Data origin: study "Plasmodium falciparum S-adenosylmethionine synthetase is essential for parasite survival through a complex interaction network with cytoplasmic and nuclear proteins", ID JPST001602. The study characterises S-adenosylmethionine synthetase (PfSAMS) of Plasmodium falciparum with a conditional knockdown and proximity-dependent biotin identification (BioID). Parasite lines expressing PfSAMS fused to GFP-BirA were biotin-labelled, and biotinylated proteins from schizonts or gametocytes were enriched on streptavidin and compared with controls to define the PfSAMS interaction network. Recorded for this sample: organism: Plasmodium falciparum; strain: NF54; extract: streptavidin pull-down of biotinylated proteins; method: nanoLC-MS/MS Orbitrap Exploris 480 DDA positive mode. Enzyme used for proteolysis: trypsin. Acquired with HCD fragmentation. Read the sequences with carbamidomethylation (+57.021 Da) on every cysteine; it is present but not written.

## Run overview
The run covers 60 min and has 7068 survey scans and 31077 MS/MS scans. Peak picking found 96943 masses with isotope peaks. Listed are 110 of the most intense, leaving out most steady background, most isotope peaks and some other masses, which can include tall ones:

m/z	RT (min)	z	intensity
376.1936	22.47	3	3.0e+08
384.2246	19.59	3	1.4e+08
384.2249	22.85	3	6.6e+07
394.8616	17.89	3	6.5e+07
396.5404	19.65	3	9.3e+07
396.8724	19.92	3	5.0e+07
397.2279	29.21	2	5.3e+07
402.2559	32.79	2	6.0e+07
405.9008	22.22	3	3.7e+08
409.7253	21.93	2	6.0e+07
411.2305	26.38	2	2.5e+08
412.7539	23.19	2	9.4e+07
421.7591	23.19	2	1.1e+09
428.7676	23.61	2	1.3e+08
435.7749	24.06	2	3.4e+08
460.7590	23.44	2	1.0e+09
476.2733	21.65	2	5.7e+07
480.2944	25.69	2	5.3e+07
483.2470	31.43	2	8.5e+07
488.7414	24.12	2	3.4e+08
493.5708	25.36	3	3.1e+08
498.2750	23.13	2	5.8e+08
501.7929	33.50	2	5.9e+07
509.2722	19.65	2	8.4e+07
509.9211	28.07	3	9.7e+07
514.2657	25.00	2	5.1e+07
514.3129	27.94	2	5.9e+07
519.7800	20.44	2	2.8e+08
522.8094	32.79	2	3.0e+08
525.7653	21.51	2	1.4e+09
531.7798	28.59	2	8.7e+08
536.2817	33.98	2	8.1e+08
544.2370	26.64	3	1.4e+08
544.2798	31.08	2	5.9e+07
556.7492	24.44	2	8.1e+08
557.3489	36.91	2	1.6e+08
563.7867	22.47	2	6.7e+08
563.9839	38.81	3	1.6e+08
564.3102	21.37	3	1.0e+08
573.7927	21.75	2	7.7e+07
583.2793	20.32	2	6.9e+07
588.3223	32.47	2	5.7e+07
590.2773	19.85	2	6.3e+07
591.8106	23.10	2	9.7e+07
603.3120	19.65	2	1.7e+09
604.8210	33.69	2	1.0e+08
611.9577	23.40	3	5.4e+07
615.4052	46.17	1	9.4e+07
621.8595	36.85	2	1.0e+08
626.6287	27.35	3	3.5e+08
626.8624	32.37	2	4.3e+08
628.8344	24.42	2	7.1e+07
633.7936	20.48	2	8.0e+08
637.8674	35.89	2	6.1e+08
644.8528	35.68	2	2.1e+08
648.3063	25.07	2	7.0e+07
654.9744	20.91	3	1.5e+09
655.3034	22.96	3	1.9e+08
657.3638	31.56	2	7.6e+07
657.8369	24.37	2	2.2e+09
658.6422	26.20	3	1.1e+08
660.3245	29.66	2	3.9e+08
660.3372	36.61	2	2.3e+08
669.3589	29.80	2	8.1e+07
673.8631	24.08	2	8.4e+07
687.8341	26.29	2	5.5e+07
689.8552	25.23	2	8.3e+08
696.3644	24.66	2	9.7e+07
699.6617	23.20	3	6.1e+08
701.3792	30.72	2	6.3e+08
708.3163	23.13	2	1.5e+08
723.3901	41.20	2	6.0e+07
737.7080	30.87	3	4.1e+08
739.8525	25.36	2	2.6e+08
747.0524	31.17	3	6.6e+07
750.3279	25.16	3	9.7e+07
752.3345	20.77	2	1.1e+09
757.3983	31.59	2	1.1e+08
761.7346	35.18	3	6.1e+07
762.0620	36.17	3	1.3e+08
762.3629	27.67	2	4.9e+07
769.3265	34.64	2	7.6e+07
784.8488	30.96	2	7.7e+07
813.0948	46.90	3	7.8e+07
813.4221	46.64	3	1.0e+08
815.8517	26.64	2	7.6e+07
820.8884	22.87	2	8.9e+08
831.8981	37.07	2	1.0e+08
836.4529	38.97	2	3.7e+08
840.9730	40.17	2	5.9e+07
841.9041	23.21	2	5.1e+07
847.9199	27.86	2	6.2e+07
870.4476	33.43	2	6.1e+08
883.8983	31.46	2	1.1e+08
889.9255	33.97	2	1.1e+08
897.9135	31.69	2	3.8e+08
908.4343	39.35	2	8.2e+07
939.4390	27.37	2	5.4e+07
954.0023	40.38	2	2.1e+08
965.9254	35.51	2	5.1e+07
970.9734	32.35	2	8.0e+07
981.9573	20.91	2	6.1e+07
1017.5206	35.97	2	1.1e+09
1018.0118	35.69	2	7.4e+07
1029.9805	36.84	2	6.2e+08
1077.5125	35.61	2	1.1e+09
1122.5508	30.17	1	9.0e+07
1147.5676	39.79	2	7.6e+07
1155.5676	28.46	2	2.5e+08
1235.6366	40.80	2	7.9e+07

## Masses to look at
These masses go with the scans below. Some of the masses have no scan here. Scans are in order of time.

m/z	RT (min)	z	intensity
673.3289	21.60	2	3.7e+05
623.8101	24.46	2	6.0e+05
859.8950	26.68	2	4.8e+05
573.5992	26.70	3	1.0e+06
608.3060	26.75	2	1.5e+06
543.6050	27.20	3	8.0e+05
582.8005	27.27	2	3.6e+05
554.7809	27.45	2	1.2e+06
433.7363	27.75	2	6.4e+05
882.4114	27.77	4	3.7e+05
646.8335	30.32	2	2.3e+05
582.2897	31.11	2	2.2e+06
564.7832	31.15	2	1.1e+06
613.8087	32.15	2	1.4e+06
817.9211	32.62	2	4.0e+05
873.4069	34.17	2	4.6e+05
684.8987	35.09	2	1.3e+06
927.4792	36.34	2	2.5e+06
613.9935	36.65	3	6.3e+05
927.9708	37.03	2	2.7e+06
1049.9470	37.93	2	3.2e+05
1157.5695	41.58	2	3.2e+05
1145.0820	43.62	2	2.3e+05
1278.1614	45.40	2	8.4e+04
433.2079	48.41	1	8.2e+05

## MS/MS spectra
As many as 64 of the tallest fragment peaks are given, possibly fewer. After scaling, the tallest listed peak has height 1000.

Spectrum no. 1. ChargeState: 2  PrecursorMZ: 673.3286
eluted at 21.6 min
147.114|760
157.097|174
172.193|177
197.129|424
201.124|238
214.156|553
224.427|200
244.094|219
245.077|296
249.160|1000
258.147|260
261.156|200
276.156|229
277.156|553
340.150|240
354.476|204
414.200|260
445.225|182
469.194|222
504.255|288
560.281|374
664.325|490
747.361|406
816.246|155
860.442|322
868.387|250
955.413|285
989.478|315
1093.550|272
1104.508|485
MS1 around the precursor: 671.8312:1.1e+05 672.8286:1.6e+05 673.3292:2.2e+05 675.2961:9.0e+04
Match: QIDELNEEVEK
Estimated confidence: very high, 98%
Other candidates: nothing close
What each peak is:
147.114 y1
214.156 a2
244.094 internal NE
245.077 internal DE
258.147 y2-H2O
276.156 y2
340.150 b3-NH3
469.194 b4-NH3
664.325 parent-H2O++
747.361 y6
860.442 y7
989.478 y8
1104.508 y9

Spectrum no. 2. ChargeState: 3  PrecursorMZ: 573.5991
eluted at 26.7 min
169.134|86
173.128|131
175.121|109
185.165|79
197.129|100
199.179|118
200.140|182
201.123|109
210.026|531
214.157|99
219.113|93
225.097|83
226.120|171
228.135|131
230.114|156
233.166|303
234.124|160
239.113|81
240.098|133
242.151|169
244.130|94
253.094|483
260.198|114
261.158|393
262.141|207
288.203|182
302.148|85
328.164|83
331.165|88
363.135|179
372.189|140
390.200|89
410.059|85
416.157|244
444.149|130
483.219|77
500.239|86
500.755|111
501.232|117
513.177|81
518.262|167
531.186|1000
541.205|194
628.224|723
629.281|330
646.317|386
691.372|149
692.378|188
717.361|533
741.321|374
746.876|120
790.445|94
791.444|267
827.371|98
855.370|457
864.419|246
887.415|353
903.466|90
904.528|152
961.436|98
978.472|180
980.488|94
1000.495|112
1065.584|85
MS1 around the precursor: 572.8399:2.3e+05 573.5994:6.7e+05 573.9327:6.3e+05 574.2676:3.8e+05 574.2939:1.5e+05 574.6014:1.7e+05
Match: DHYDPLNFAQQENK
Estimated confidence: very high, 99%
Other candidates: nothing close
What each peak is:
200.140 internal LN-CO
219.113 internal FA
225.097 a2
228.135 internal LN
244.130 y2-NH3
253.094 b2
261.158 y2
328.164 internal AQQ
372.189 y3-H2O
390.200 y3
416.157 b3
500.239 y4-H2O
501.232 y4-NH3
513.177 b4-H2O
518.262 y4
531.186 b4
629.281 y5-NH3
646.317 y5
717.361 y6
741.321 b6
827.371 a7
855.370 b7
864.419 y7
961.436 y8-NH3
978.472 y8

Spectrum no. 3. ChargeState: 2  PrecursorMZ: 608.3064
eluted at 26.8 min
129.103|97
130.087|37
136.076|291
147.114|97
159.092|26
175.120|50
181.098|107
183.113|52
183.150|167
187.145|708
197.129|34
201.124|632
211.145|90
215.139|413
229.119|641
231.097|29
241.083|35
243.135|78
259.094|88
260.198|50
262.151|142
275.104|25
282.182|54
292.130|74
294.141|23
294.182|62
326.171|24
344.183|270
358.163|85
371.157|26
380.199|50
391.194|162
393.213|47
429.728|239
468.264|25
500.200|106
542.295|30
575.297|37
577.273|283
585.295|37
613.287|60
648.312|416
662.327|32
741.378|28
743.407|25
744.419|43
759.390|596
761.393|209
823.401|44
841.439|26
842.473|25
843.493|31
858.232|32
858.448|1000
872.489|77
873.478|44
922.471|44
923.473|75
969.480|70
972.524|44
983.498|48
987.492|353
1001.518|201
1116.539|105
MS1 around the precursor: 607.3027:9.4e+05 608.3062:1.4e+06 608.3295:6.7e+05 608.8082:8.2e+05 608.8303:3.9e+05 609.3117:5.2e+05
Match: VEEPLAWESR
Estimated confidence: very high, 99%
Other candidates: nothing close
What each peak is:
159.092 imm. W
175.120 y1
183.150 internal PL-CO
201.124 a2
211.145 internal PL
229.119 b2
231.097 internal EE-CO
241.083 internal EE-H2O
259.094 internal EE
262.151 y2
282.182 internal PLA
358.163 b3
391.194 y3
429.728 y7++
468.264 internal PLAW
577.273 y4
648.312 y5
761.393 y6
858.448 y7
969.480 y8-H2O
987.492 y8
1116.539 y9

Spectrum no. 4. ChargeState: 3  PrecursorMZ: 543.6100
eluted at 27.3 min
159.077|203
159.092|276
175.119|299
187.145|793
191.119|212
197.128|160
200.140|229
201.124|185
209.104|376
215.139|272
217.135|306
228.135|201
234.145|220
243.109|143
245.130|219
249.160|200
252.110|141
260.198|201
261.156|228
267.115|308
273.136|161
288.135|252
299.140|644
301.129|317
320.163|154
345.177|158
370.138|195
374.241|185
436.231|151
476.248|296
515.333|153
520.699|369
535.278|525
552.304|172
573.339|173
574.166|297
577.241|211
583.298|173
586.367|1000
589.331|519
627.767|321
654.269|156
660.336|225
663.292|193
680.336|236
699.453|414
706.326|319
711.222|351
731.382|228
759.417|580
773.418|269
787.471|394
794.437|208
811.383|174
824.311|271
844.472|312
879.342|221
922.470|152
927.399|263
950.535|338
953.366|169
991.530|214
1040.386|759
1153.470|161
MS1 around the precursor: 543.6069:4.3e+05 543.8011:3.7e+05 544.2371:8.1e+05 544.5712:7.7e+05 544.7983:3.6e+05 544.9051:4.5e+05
Match: AHLNFDNDLLNQSK
Estimated confidence: high, 90%
Other candidates: nothing close
What each peak is:
209.104 b2
234.145 y2
345.177 y3-NH3
436.231 b4
476.248 y4
583.298 b5
589.331 y5
927.399 b8

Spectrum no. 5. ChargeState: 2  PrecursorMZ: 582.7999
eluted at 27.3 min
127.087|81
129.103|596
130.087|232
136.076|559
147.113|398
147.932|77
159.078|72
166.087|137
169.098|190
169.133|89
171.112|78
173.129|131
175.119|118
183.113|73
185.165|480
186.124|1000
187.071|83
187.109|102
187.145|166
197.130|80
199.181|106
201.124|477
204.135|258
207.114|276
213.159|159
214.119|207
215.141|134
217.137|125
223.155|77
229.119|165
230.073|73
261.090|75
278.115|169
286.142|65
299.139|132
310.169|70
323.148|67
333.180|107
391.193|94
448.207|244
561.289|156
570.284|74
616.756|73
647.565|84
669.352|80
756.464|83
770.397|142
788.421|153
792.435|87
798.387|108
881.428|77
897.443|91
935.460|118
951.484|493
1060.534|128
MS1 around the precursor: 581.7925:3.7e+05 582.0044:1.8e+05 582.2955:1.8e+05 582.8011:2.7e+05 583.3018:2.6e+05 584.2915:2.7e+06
Match: NVYNLIDEGK
Estimated confidence: very high, 99%
Other candidates: nothing close
What each peak is:
129.103 y1-H2O
130.087 y1-NH3
136.076 imm. Y
147.113 y1
159.078 internal EG-CO
186.124 a2
187.071 internal EG
187.109 y2-NH3
201.124 internal ID-CO
204.135 y2
214.119 b2
229.119 internal ID
278.115 internal YN
333.180 y3
448.207 y4
561.289 y5
788.421 y7
951.484 y8

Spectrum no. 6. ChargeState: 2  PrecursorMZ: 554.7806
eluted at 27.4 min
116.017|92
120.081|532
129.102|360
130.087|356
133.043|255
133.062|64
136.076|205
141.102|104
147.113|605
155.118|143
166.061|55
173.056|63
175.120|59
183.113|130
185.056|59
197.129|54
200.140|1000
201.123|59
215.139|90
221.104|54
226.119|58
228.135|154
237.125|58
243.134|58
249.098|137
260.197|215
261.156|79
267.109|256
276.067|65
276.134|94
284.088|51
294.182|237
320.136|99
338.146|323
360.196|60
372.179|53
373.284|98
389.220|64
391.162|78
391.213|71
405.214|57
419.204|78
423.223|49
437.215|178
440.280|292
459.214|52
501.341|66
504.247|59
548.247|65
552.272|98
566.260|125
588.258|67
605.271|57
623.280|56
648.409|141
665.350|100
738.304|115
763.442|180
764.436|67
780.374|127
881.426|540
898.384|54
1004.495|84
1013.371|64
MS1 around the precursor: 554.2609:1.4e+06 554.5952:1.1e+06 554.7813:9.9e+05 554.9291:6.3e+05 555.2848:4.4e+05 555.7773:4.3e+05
Match: NITDIEEFK
Estimated confidence: very high, 99%
Other candidates: nothing close
What each peak is:
120.081 imm. F
129.102 y1-H2O
130.087 y1-NH3
147.113 y1
197.129 internal IT-H2O
200.140 a2
215.139 internal IT
228.135 b2
243.134 internal IE
294.182 y2
372.179 internal IEE
405.214 y3-H2O
423.223 y3
552.272 y4
665.350 y5
780.374 y6
881.426 y7

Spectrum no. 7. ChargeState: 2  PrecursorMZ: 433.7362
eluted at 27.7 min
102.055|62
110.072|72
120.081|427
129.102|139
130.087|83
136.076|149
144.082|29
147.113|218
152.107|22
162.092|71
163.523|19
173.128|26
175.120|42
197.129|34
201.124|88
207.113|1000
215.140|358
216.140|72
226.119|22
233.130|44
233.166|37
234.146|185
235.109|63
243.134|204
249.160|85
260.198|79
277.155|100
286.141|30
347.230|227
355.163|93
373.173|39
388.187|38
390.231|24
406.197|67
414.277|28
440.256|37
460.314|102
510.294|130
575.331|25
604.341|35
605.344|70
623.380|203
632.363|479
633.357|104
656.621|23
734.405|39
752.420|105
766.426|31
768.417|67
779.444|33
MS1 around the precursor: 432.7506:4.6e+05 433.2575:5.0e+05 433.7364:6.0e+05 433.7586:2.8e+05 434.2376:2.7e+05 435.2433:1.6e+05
Match: SFGDLSLK
Estimated confidence: very high, 99%
Other candidates: nothing close
What each peak is:
120.081 imm. F
129.102 y1-H2O
130.087 y1-NH3
147.113 y1
173.128 internal LS-CO
201.124 internal LS
207.113 a2
235.109 b2
260.198 y2
286.141 internal GDL
347.230 y3
373.173 internal GDLS
460.314 y4
632.363 y6

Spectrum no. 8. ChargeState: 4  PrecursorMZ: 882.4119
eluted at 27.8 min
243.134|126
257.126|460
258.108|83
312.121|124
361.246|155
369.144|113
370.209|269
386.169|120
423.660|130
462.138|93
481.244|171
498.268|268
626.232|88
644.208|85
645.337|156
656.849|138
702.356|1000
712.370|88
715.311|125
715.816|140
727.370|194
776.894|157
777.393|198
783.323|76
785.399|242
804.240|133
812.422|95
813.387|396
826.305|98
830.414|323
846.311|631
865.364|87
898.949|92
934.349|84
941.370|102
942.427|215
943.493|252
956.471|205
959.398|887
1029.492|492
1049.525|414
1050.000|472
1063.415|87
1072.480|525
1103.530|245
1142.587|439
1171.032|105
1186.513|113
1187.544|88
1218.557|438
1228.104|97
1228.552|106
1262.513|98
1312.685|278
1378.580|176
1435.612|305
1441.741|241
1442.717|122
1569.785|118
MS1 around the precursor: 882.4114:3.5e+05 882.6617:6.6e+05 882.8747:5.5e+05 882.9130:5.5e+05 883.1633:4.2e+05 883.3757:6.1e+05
Match: KDDEENDLINNEGEDNIQEGIISSQHNDTIK
Estimated confidence: high, 90%
Other candidates: nothing close
What each peak is:
243.134 y6+++
258.108 internal QE
361.246 y3
423.660 b7++
481.244 y13+++
656.849 y12++
712.370 y13-H2O++
715.311 b12++
715.816 b12++ M+1
727.370 y6
776.894 y14-NH3++
777.393 y14-NH3++ M+1
785.399 y14++
846.311 b7
898.949 y16++
941.370 b8-H2O
956.471 y17++
959.398 b8
1029.492 y9
1049.525 y19++
1072.480 b9
1142.587 y10
1171.032 y21++
1186.513 b10
1312.685 y12
1441.741 y13
1569.785 y14

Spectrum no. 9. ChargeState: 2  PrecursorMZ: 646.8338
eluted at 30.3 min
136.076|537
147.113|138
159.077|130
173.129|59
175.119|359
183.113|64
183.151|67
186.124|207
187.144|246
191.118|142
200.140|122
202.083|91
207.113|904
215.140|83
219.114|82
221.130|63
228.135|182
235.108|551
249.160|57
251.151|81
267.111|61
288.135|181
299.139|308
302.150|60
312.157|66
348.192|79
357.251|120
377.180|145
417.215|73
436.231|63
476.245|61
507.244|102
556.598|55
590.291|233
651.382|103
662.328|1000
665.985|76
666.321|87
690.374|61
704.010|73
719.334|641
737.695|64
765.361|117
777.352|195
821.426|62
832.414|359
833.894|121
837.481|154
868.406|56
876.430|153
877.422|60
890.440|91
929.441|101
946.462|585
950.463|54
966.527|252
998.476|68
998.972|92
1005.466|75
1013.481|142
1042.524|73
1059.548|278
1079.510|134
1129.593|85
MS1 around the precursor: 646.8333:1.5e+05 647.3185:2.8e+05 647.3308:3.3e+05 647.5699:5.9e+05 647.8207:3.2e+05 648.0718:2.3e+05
Match: YYESVSIYIR
Estimated confidence: very high, 99%
Other candidates: nothing close
What each peak is:
136.076 imm. Y
175.119 y1
299.139 a2
651.382 y5
837.481 y7
966.527 y8
1005.466 b8
1129.593 y9

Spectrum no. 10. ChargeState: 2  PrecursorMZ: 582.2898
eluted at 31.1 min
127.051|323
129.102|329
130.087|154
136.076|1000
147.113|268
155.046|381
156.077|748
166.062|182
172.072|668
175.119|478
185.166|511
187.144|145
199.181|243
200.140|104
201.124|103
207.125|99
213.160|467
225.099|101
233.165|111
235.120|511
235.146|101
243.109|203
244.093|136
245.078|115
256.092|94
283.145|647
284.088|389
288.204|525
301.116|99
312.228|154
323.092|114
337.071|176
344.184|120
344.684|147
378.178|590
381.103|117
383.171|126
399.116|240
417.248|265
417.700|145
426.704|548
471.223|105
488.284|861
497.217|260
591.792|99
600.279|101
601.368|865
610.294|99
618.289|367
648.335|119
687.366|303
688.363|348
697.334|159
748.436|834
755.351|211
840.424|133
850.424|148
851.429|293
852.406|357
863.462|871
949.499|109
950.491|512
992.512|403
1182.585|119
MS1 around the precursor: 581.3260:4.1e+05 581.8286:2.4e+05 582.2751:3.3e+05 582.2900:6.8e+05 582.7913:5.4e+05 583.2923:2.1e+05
Match: GNEDFLAEIR
Estimated confidence: very high, 99%
Other candidates: nothing close
What each peak is:
155.046 b2-NH3
172.072 b2
175.119 y1
284.088 b3-NH3
288.204 y2
301.116 b3
399.116 b4-NH3
417.248 y3
488.284 y4
601.368 y5
748.436 y6
863.462 y7
992.512 y8

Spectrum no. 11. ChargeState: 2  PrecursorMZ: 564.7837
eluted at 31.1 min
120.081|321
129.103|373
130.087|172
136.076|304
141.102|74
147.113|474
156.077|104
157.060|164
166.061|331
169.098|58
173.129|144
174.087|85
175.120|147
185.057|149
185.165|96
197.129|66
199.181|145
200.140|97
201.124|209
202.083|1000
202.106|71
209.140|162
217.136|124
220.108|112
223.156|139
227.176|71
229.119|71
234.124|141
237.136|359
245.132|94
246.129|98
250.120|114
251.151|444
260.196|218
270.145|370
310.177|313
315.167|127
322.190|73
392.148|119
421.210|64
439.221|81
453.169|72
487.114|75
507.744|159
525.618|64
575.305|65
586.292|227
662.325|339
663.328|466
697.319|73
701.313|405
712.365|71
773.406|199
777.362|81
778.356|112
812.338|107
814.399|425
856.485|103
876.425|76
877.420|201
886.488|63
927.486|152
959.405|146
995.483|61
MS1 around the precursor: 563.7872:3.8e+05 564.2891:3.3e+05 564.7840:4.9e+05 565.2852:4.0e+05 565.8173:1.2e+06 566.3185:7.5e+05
Match: SNILDFEYK
Estimated confidence: very high, 99%
Other candidates: nothing close
What each peak is:
120.081 imm. F
129.103 y1-H2O
130.087 y1-NH3
136.076 imm. Y
147.113 y1
174.087 a2
185.057 b2-NH3
202.083 b2
310.177 y2
315.167 b3
392.148 internal DFE
421.210 y3-H2O
439.221 y3
586.292 y4
701.313 y5
814.399 y6
927.486 y7

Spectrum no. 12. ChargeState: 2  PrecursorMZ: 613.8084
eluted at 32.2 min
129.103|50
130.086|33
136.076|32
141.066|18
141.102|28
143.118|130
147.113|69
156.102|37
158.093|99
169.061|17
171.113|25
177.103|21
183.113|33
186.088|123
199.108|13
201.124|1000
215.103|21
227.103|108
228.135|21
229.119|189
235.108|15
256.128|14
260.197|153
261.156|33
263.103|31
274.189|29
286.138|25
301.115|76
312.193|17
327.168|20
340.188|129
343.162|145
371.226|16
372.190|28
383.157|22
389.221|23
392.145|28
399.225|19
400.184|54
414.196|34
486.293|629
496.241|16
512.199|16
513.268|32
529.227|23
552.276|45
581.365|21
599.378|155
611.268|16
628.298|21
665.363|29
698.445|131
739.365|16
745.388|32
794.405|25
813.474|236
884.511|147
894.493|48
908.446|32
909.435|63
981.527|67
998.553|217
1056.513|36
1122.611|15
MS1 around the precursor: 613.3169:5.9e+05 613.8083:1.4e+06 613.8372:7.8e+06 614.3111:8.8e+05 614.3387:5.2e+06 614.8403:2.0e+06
Match: GLFDEIYQNK
Estimated confidence: high, 90%
Other candidates: nothing close
What each peak is:
129.103 y1-H2O
130.086 y1-NH3
136.076 imm. Y
143.118 a2
147.113 y1
171.113 b2
261.156 y2
372.190 y3-NH3
552.276 y4
665.363 y5
794.405 y6
909.435 y7
Another precursor seems to contribute: DINADVLPEIK (2+, m/z 613.84): b2 229.119, y2 260.197, b3 343.162, b4 414.196, y4 486.293, b5 529.227, y5 599.378, b6 628.298, y6 698.445, y7 813.474, y8 884.511, y9 998.553

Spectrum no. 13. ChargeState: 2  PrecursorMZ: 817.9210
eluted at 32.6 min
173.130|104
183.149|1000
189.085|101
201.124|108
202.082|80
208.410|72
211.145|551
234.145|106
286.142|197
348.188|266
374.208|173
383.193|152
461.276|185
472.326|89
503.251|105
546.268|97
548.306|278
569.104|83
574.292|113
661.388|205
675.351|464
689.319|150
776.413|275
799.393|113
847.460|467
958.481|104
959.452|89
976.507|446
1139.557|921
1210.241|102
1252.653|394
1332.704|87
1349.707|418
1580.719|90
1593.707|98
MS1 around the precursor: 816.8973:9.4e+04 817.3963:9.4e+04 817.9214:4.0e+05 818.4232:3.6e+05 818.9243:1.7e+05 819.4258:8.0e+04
Match: GDIPLYEADLSINSK
Estimated confidence: very high, 99%
Other candidates: nothing close
What each peak is:
173.130 internal LS-CO
183.149 internal IP-CO
201.124 internal LS
202.082 internal NS
211.145 internal IP
234.145 y2
286.142 b3
348.188 y3
374.208 internal PLY
383.193 b4
461.276 y4
503.251 internal PLYE
548.306 y5
574.292 internal PLYEA
661.388 y6
675.351 y12++
689.319 internal PLYEAD
776.413 y7
847.460 y8
958.481 y9-H2O
959.452 y9-NH3
976.507 y9
1139.557 y10
1252.653 y11
1349.707 y12

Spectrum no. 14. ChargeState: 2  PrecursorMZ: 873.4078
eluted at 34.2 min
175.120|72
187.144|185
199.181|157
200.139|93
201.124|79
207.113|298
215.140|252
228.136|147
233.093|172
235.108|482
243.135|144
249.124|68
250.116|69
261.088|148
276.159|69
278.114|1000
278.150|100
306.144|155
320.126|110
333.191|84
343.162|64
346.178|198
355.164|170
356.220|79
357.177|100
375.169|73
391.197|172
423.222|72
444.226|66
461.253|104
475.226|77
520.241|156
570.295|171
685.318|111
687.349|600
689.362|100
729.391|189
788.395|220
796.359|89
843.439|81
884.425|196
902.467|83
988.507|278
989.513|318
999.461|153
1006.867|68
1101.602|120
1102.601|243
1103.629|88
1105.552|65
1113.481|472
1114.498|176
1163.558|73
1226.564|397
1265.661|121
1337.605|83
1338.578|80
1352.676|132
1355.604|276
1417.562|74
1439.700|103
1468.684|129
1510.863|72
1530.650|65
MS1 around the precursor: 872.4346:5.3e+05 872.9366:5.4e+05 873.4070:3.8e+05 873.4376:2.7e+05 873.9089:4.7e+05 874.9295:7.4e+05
Match: YNIEINDAQDFFEK
Estimated confidence: very high, 99%
Other candidates: nothing close
What each peak is:
250.116 a2
261.088 b2-NH3
276.159 y2
278.114 b2
343.162 internal IND
356.220 internal IEI
357.177 internal NIE
391.197 b3
423.222 y3
520.241 b4
570.295 y4
685.318 y5
796.359 y6-NH3
884.425 y7
999.461 y8
1113.481 y9
1226.564 y10
1337.605 y11-H2O
1338.578 y11-NH3
1355.604 y11
1468.684 y12
Another precursor seems to contribute: YAASSYLSLTPEQWK (2+, m/z 872.44): b2 235.108, b3 306.144, y2 333.191, y3 461.253, y5 687.349, y6 788.395, y8 988.507

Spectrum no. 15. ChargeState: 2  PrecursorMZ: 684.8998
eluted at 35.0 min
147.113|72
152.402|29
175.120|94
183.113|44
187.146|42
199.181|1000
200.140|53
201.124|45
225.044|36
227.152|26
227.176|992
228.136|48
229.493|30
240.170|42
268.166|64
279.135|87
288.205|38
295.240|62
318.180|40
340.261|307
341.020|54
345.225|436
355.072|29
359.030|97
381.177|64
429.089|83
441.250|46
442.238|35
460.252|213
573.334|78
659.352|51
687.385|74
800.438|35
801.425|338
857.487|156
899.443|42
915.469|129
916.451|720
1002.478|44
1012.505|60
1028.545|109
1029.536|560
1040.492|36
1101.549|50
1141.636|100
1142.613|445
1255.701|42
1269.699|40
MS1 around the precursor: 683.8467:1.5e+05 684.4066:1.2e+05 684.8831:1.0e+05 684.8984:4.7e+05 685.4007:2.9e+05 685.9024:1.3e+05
Match: LLLIDNNLN[Deamidated]GIR
Estimated confidence: very high, 99%
Other candidates: nothing close
What each peak is:
175.120 y1
199.181 a2
200.140 internal NL-CO
227.176 b2
228.136 internal NL
288.205 y2
340.261 b3
345.225 y3
460.252 y4
573.334 y5
687.385 y6
801.425 y7
916.451 y8
1012.505 y9-NH3
1029.536 y9
1142.613 y10
1255.701 y11

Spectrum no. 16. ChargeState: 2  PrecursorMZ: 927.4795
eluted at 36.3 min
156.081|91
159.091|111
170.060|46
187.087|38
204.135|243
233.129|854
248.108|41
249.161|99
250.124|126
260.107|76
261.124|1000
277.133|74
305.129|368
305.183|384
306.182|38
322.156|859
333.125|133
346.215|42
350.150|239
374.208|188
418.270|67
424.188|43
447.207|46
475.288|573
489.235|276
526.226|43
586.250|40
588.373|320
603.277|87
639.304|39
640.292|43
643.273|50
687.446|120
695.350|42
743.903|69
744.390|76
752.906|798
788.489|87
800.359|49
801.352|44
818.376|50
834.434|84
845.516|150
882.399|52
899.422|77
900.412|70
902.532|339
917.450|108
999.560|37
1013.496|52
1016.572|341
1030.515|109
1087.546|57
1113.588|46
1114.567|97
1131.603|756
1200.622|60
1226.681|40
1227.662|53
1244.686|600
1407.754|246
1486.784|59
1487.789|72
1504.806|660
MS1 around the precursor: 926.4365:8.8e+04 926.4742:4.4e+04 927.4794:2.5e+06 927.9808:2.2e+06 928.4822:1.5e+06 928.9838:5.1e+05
Match: WYPYIDNGGTVIGLTGK
Estimated confidence: very high, 99%
Other candidates: nothing close
What each peak is:
159.091 imm. W
204.135 y2
233.129 internal YP-CO
261.124 internal YP
305.183 y3
322.156 a2
350.150 b2
374.208 internal PYI
418.270 y4
424.188 internal YPY
447.207 b3
475.288 y5
489.235 internal PYID
588.373 y6
603.277 internal PYIDN
687.446 y7
743.903 y15-H2O++
744.390 y15-NH3++
752.906 y15++
788.489 y8
834.434 y16++
845.516 y9
902.532 y10
1016.572 y11
1113.588 y12-H2O
1114.567 y12-NH3
1131.603 y12
1226.681 y13-H2O
1227.662 y13-NH3
1244.686 y13
1407.754 y14
1486.784 y15-H2O
1487.789 y15-NH3
1504.806 y15

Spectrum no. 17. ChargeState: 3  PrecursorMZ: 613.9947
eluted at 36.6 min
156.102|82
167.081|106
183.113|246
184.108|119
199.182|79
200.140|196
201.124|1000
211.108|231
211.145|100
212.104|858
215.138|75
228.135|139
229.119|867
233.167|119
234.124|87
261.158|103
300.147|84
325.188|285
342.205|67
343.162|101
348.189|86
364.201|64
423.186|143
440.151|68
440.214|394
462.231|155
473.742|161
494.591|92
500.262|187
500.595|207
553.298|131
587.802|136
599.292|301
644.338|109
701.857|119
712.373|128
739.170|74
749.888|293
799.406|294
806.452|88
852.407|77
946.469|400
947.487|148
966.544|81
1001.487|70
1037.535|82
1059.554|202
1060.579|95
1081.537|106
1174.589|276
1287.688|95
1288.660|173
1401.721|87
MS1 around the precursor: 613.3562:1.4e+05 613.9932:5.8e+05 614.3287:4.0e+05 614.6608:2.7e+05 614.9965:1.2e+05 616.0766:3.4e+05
Match: EVIPNIDIFSLHNSNK
Estimated confidence: very high, 99%
Other candidates: nothing close
What each peak is:
184.108 internal PN-CO
200.140 internal NI-CO
201.124 a2
211.108 b2-H2O
211.145 internal IP
212.104 internal PN
228.135 internal NI
229.119 b2
261.158 y2
300.147 y5++
325.188 internal IPN
342.205 b3
343.162 internal NID
348.189 y3
440.214 internal PNID
462.231 y4
473.742 y8++
500.262 y13+++
500.595 y13+++ M+1
553.298 b5
587.802 y10++
599.292 y5
644.338 y11++
712.373 y6
749.888 y13++
799.406 y7
946.469 y8
1059.554 y9
1174.589 y10
1287.688 y11
1401.721 y12

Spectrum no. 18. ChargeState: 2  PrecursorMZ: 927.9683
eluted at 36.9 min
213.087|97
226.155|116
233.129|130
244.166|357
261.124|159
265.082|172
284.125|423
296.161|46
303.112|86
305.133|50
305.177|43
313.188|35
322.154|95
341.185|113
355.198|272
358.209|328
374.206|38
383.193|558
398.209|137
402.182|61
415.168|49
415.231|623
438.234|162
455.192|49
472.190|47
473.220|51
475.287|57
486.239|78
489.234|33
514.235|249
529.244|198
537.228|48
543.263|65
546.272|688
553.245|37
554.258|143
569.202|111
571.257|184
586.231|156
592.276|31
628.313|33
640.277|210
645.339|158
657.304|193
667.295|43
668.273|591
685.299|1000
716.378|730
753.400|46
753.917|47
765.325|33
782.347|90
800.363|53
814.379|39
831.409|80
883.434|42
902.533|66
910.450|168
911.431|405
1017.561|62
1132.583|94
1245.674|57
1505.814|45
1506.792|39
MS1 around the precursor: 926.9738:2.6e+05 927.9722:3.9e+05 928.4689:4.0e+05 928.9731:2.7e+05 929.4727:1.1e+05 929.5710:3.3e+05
Against scan 16, the neutral mass is about 0.98 Da heavier. The peaks in common include scan 16's y3, y5 and y10. Moved by the same mass, divided by the ion's charge: scan 16's y11 to 1017.561, y12 to 1132.583, y13 to 1245.674, y15 to 1505.814, y15++ to 753.400.
Match: WYPYIDN[Deamidated]GGTVIGLTGK
Estimated confidence: low, 60%
Other candidates: nothing close
What each peak is:
305.177 y3
322.154 a2
475.287 y5
753.400 y15++
902.533 y10
1017.561 y11
1132.583 y12
1245.674 y13
1505.814 y15

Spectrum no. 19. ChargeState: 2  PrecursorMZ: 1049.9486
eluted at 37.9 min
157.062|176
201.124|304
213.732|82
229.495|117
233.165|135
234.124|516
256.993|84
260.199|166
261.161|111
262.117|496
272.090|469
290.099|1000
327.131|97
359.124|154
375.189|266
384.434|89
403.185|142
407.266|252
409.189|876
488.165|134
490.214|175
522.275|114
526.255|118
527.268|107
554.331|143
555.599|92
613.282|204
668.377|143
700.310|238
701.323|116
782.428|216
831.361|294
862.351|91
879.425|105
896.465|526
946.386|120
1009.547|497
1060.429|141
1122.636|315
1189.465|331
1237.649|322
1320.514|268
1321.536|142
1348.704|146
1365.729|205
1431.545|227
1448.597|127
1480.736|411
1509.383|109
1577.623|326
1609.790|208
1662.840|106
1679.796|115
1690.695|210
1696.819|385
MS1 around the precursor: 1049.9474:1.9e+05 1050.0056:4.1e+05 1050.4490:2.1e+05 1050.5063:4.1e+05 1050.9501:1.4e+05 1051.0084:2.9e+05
Match: NFFLEQMENDMSSTYDK
Estimated confidence: very high, 99%
Other candidates: nothing close
What each peak is:
234.124 a2
262.117 b2
359.124 internal END
409.189 b3
522.275 b4
526.255 y4
613.282 y5
700.310 y6
831.361 y7
946.386 y8
1060.429 y9
1189.465 y10
1320.514 y11
1431.545 y12-NH3
1577.623 y13
1690.695 y14

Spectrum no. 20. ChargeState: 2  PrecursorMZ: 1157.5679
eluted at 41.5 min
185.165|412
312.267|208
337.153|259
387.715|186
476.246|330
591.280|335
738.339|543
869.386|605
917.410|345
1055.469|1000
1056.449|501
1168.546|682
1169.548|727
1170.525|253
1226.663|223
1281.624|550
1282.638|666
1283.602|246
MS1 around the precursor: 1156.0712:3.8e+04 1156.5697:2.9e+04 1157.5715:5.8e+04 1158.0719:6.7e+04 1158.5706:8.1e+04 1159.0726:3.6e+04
Match: LVSGGYDNQVIIWMFDNNTK
Estimated confidence: high, 90%
Other candidates: nothing close
What each peak is:
185.165 a2
476.246 y4
591.280 y5
738.339 y6
869.386 y7
917.410 b9-NH3
1055.469 y8
1168.546 y9
1169.548 y9 M+1
1281.624 y10
1282.638 y10 M+1

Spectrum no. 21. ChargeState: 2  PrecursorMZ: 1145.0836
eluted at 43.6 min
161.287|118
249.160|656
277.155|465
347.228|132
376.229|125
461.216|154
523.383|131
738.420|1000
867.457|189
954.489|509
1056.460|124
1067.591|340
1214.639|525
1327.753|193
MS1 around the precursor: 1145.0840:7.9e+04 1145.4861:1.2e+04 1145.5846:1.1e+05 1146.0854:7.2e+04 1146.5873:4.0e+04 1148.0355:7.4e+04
Match: YIVNENNDIFISEPFFSIK
Estimated confidence: very high, 99%
Other candidates: nothing close
What each peak is:
249.160 a2
277.155 b2
347.228 y3
376.229 b3
738.420 y6
867.457 y7
954.489 y8
1067.591 y9
1214.639 y10
1327.753 y11

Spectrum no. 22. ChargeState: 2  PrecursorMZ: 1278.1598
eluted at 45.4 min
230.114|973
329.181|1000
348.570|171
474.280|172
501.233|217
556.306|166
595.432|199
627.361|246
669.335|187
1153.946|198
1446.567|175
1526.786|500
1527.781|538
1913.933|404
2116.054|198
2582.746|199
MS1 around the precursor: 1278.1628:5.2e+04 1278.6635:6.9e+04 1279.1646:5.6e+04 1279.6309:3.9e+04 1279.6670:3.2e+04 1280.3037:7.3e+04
Match: TQVISLGTNDPLDVEQAFAFYVK
Estimated confidence: high, 90%
Other candidates: nothing close
What each peak is:
230.114 b2
329.181 b3
556.306 y4
627.361 y5
1526.786 y13
1527.781 y13 M+1
1913.933 y17

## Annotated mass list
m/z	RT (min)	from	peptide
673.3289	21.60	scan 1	QIDELNEEVEK
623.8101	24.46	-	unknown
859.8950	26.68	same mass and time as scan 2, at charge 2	DHYDPLNFAQQENK
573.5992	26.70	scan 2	DHYDPLNFAQQENK
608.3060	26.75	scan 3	VEEPLAWESR
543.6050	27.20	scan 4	AHLNFDNDLLNQSK
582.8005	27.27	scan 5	NVYNLIDEGK
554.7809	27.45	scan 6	NITDIEEFK
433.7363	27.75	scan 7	SFGDLSLK
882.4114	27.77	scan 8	KDDEENDLINNEGEDNIQEGIISSQHNDTIK
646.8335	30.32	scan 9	YYESVSIYIR
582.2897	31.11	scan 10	GNEDFLAEIR
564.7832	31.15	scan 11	SNILDFEYK
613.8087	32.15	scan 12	GLFDEIYQNK
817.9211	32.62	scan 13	GDIPLYEADLSINSK
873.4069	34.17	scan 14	YNIEINDAQDFFEK
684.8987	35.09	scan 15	LLLIDNNLN[Deamidated]GIR
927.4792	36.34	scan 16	WYPYIDNGGTVIGLTGK
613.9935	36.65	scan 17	EVIPNIDIFSLHNSNK
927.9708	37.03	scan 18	WYPYIDN[Deamidated]GGTVIGLTGK (uncertain)
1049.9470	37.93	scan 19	NFFLEQMENDMSSTYDK
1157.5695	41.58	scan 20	LVSGGYDNQVIIWMFDNNTK
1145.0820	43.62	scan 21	YIVNENNDIFISEPFFSIK
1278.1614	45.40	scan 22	TQVISLGTNDPLDVEQAFAFYVK
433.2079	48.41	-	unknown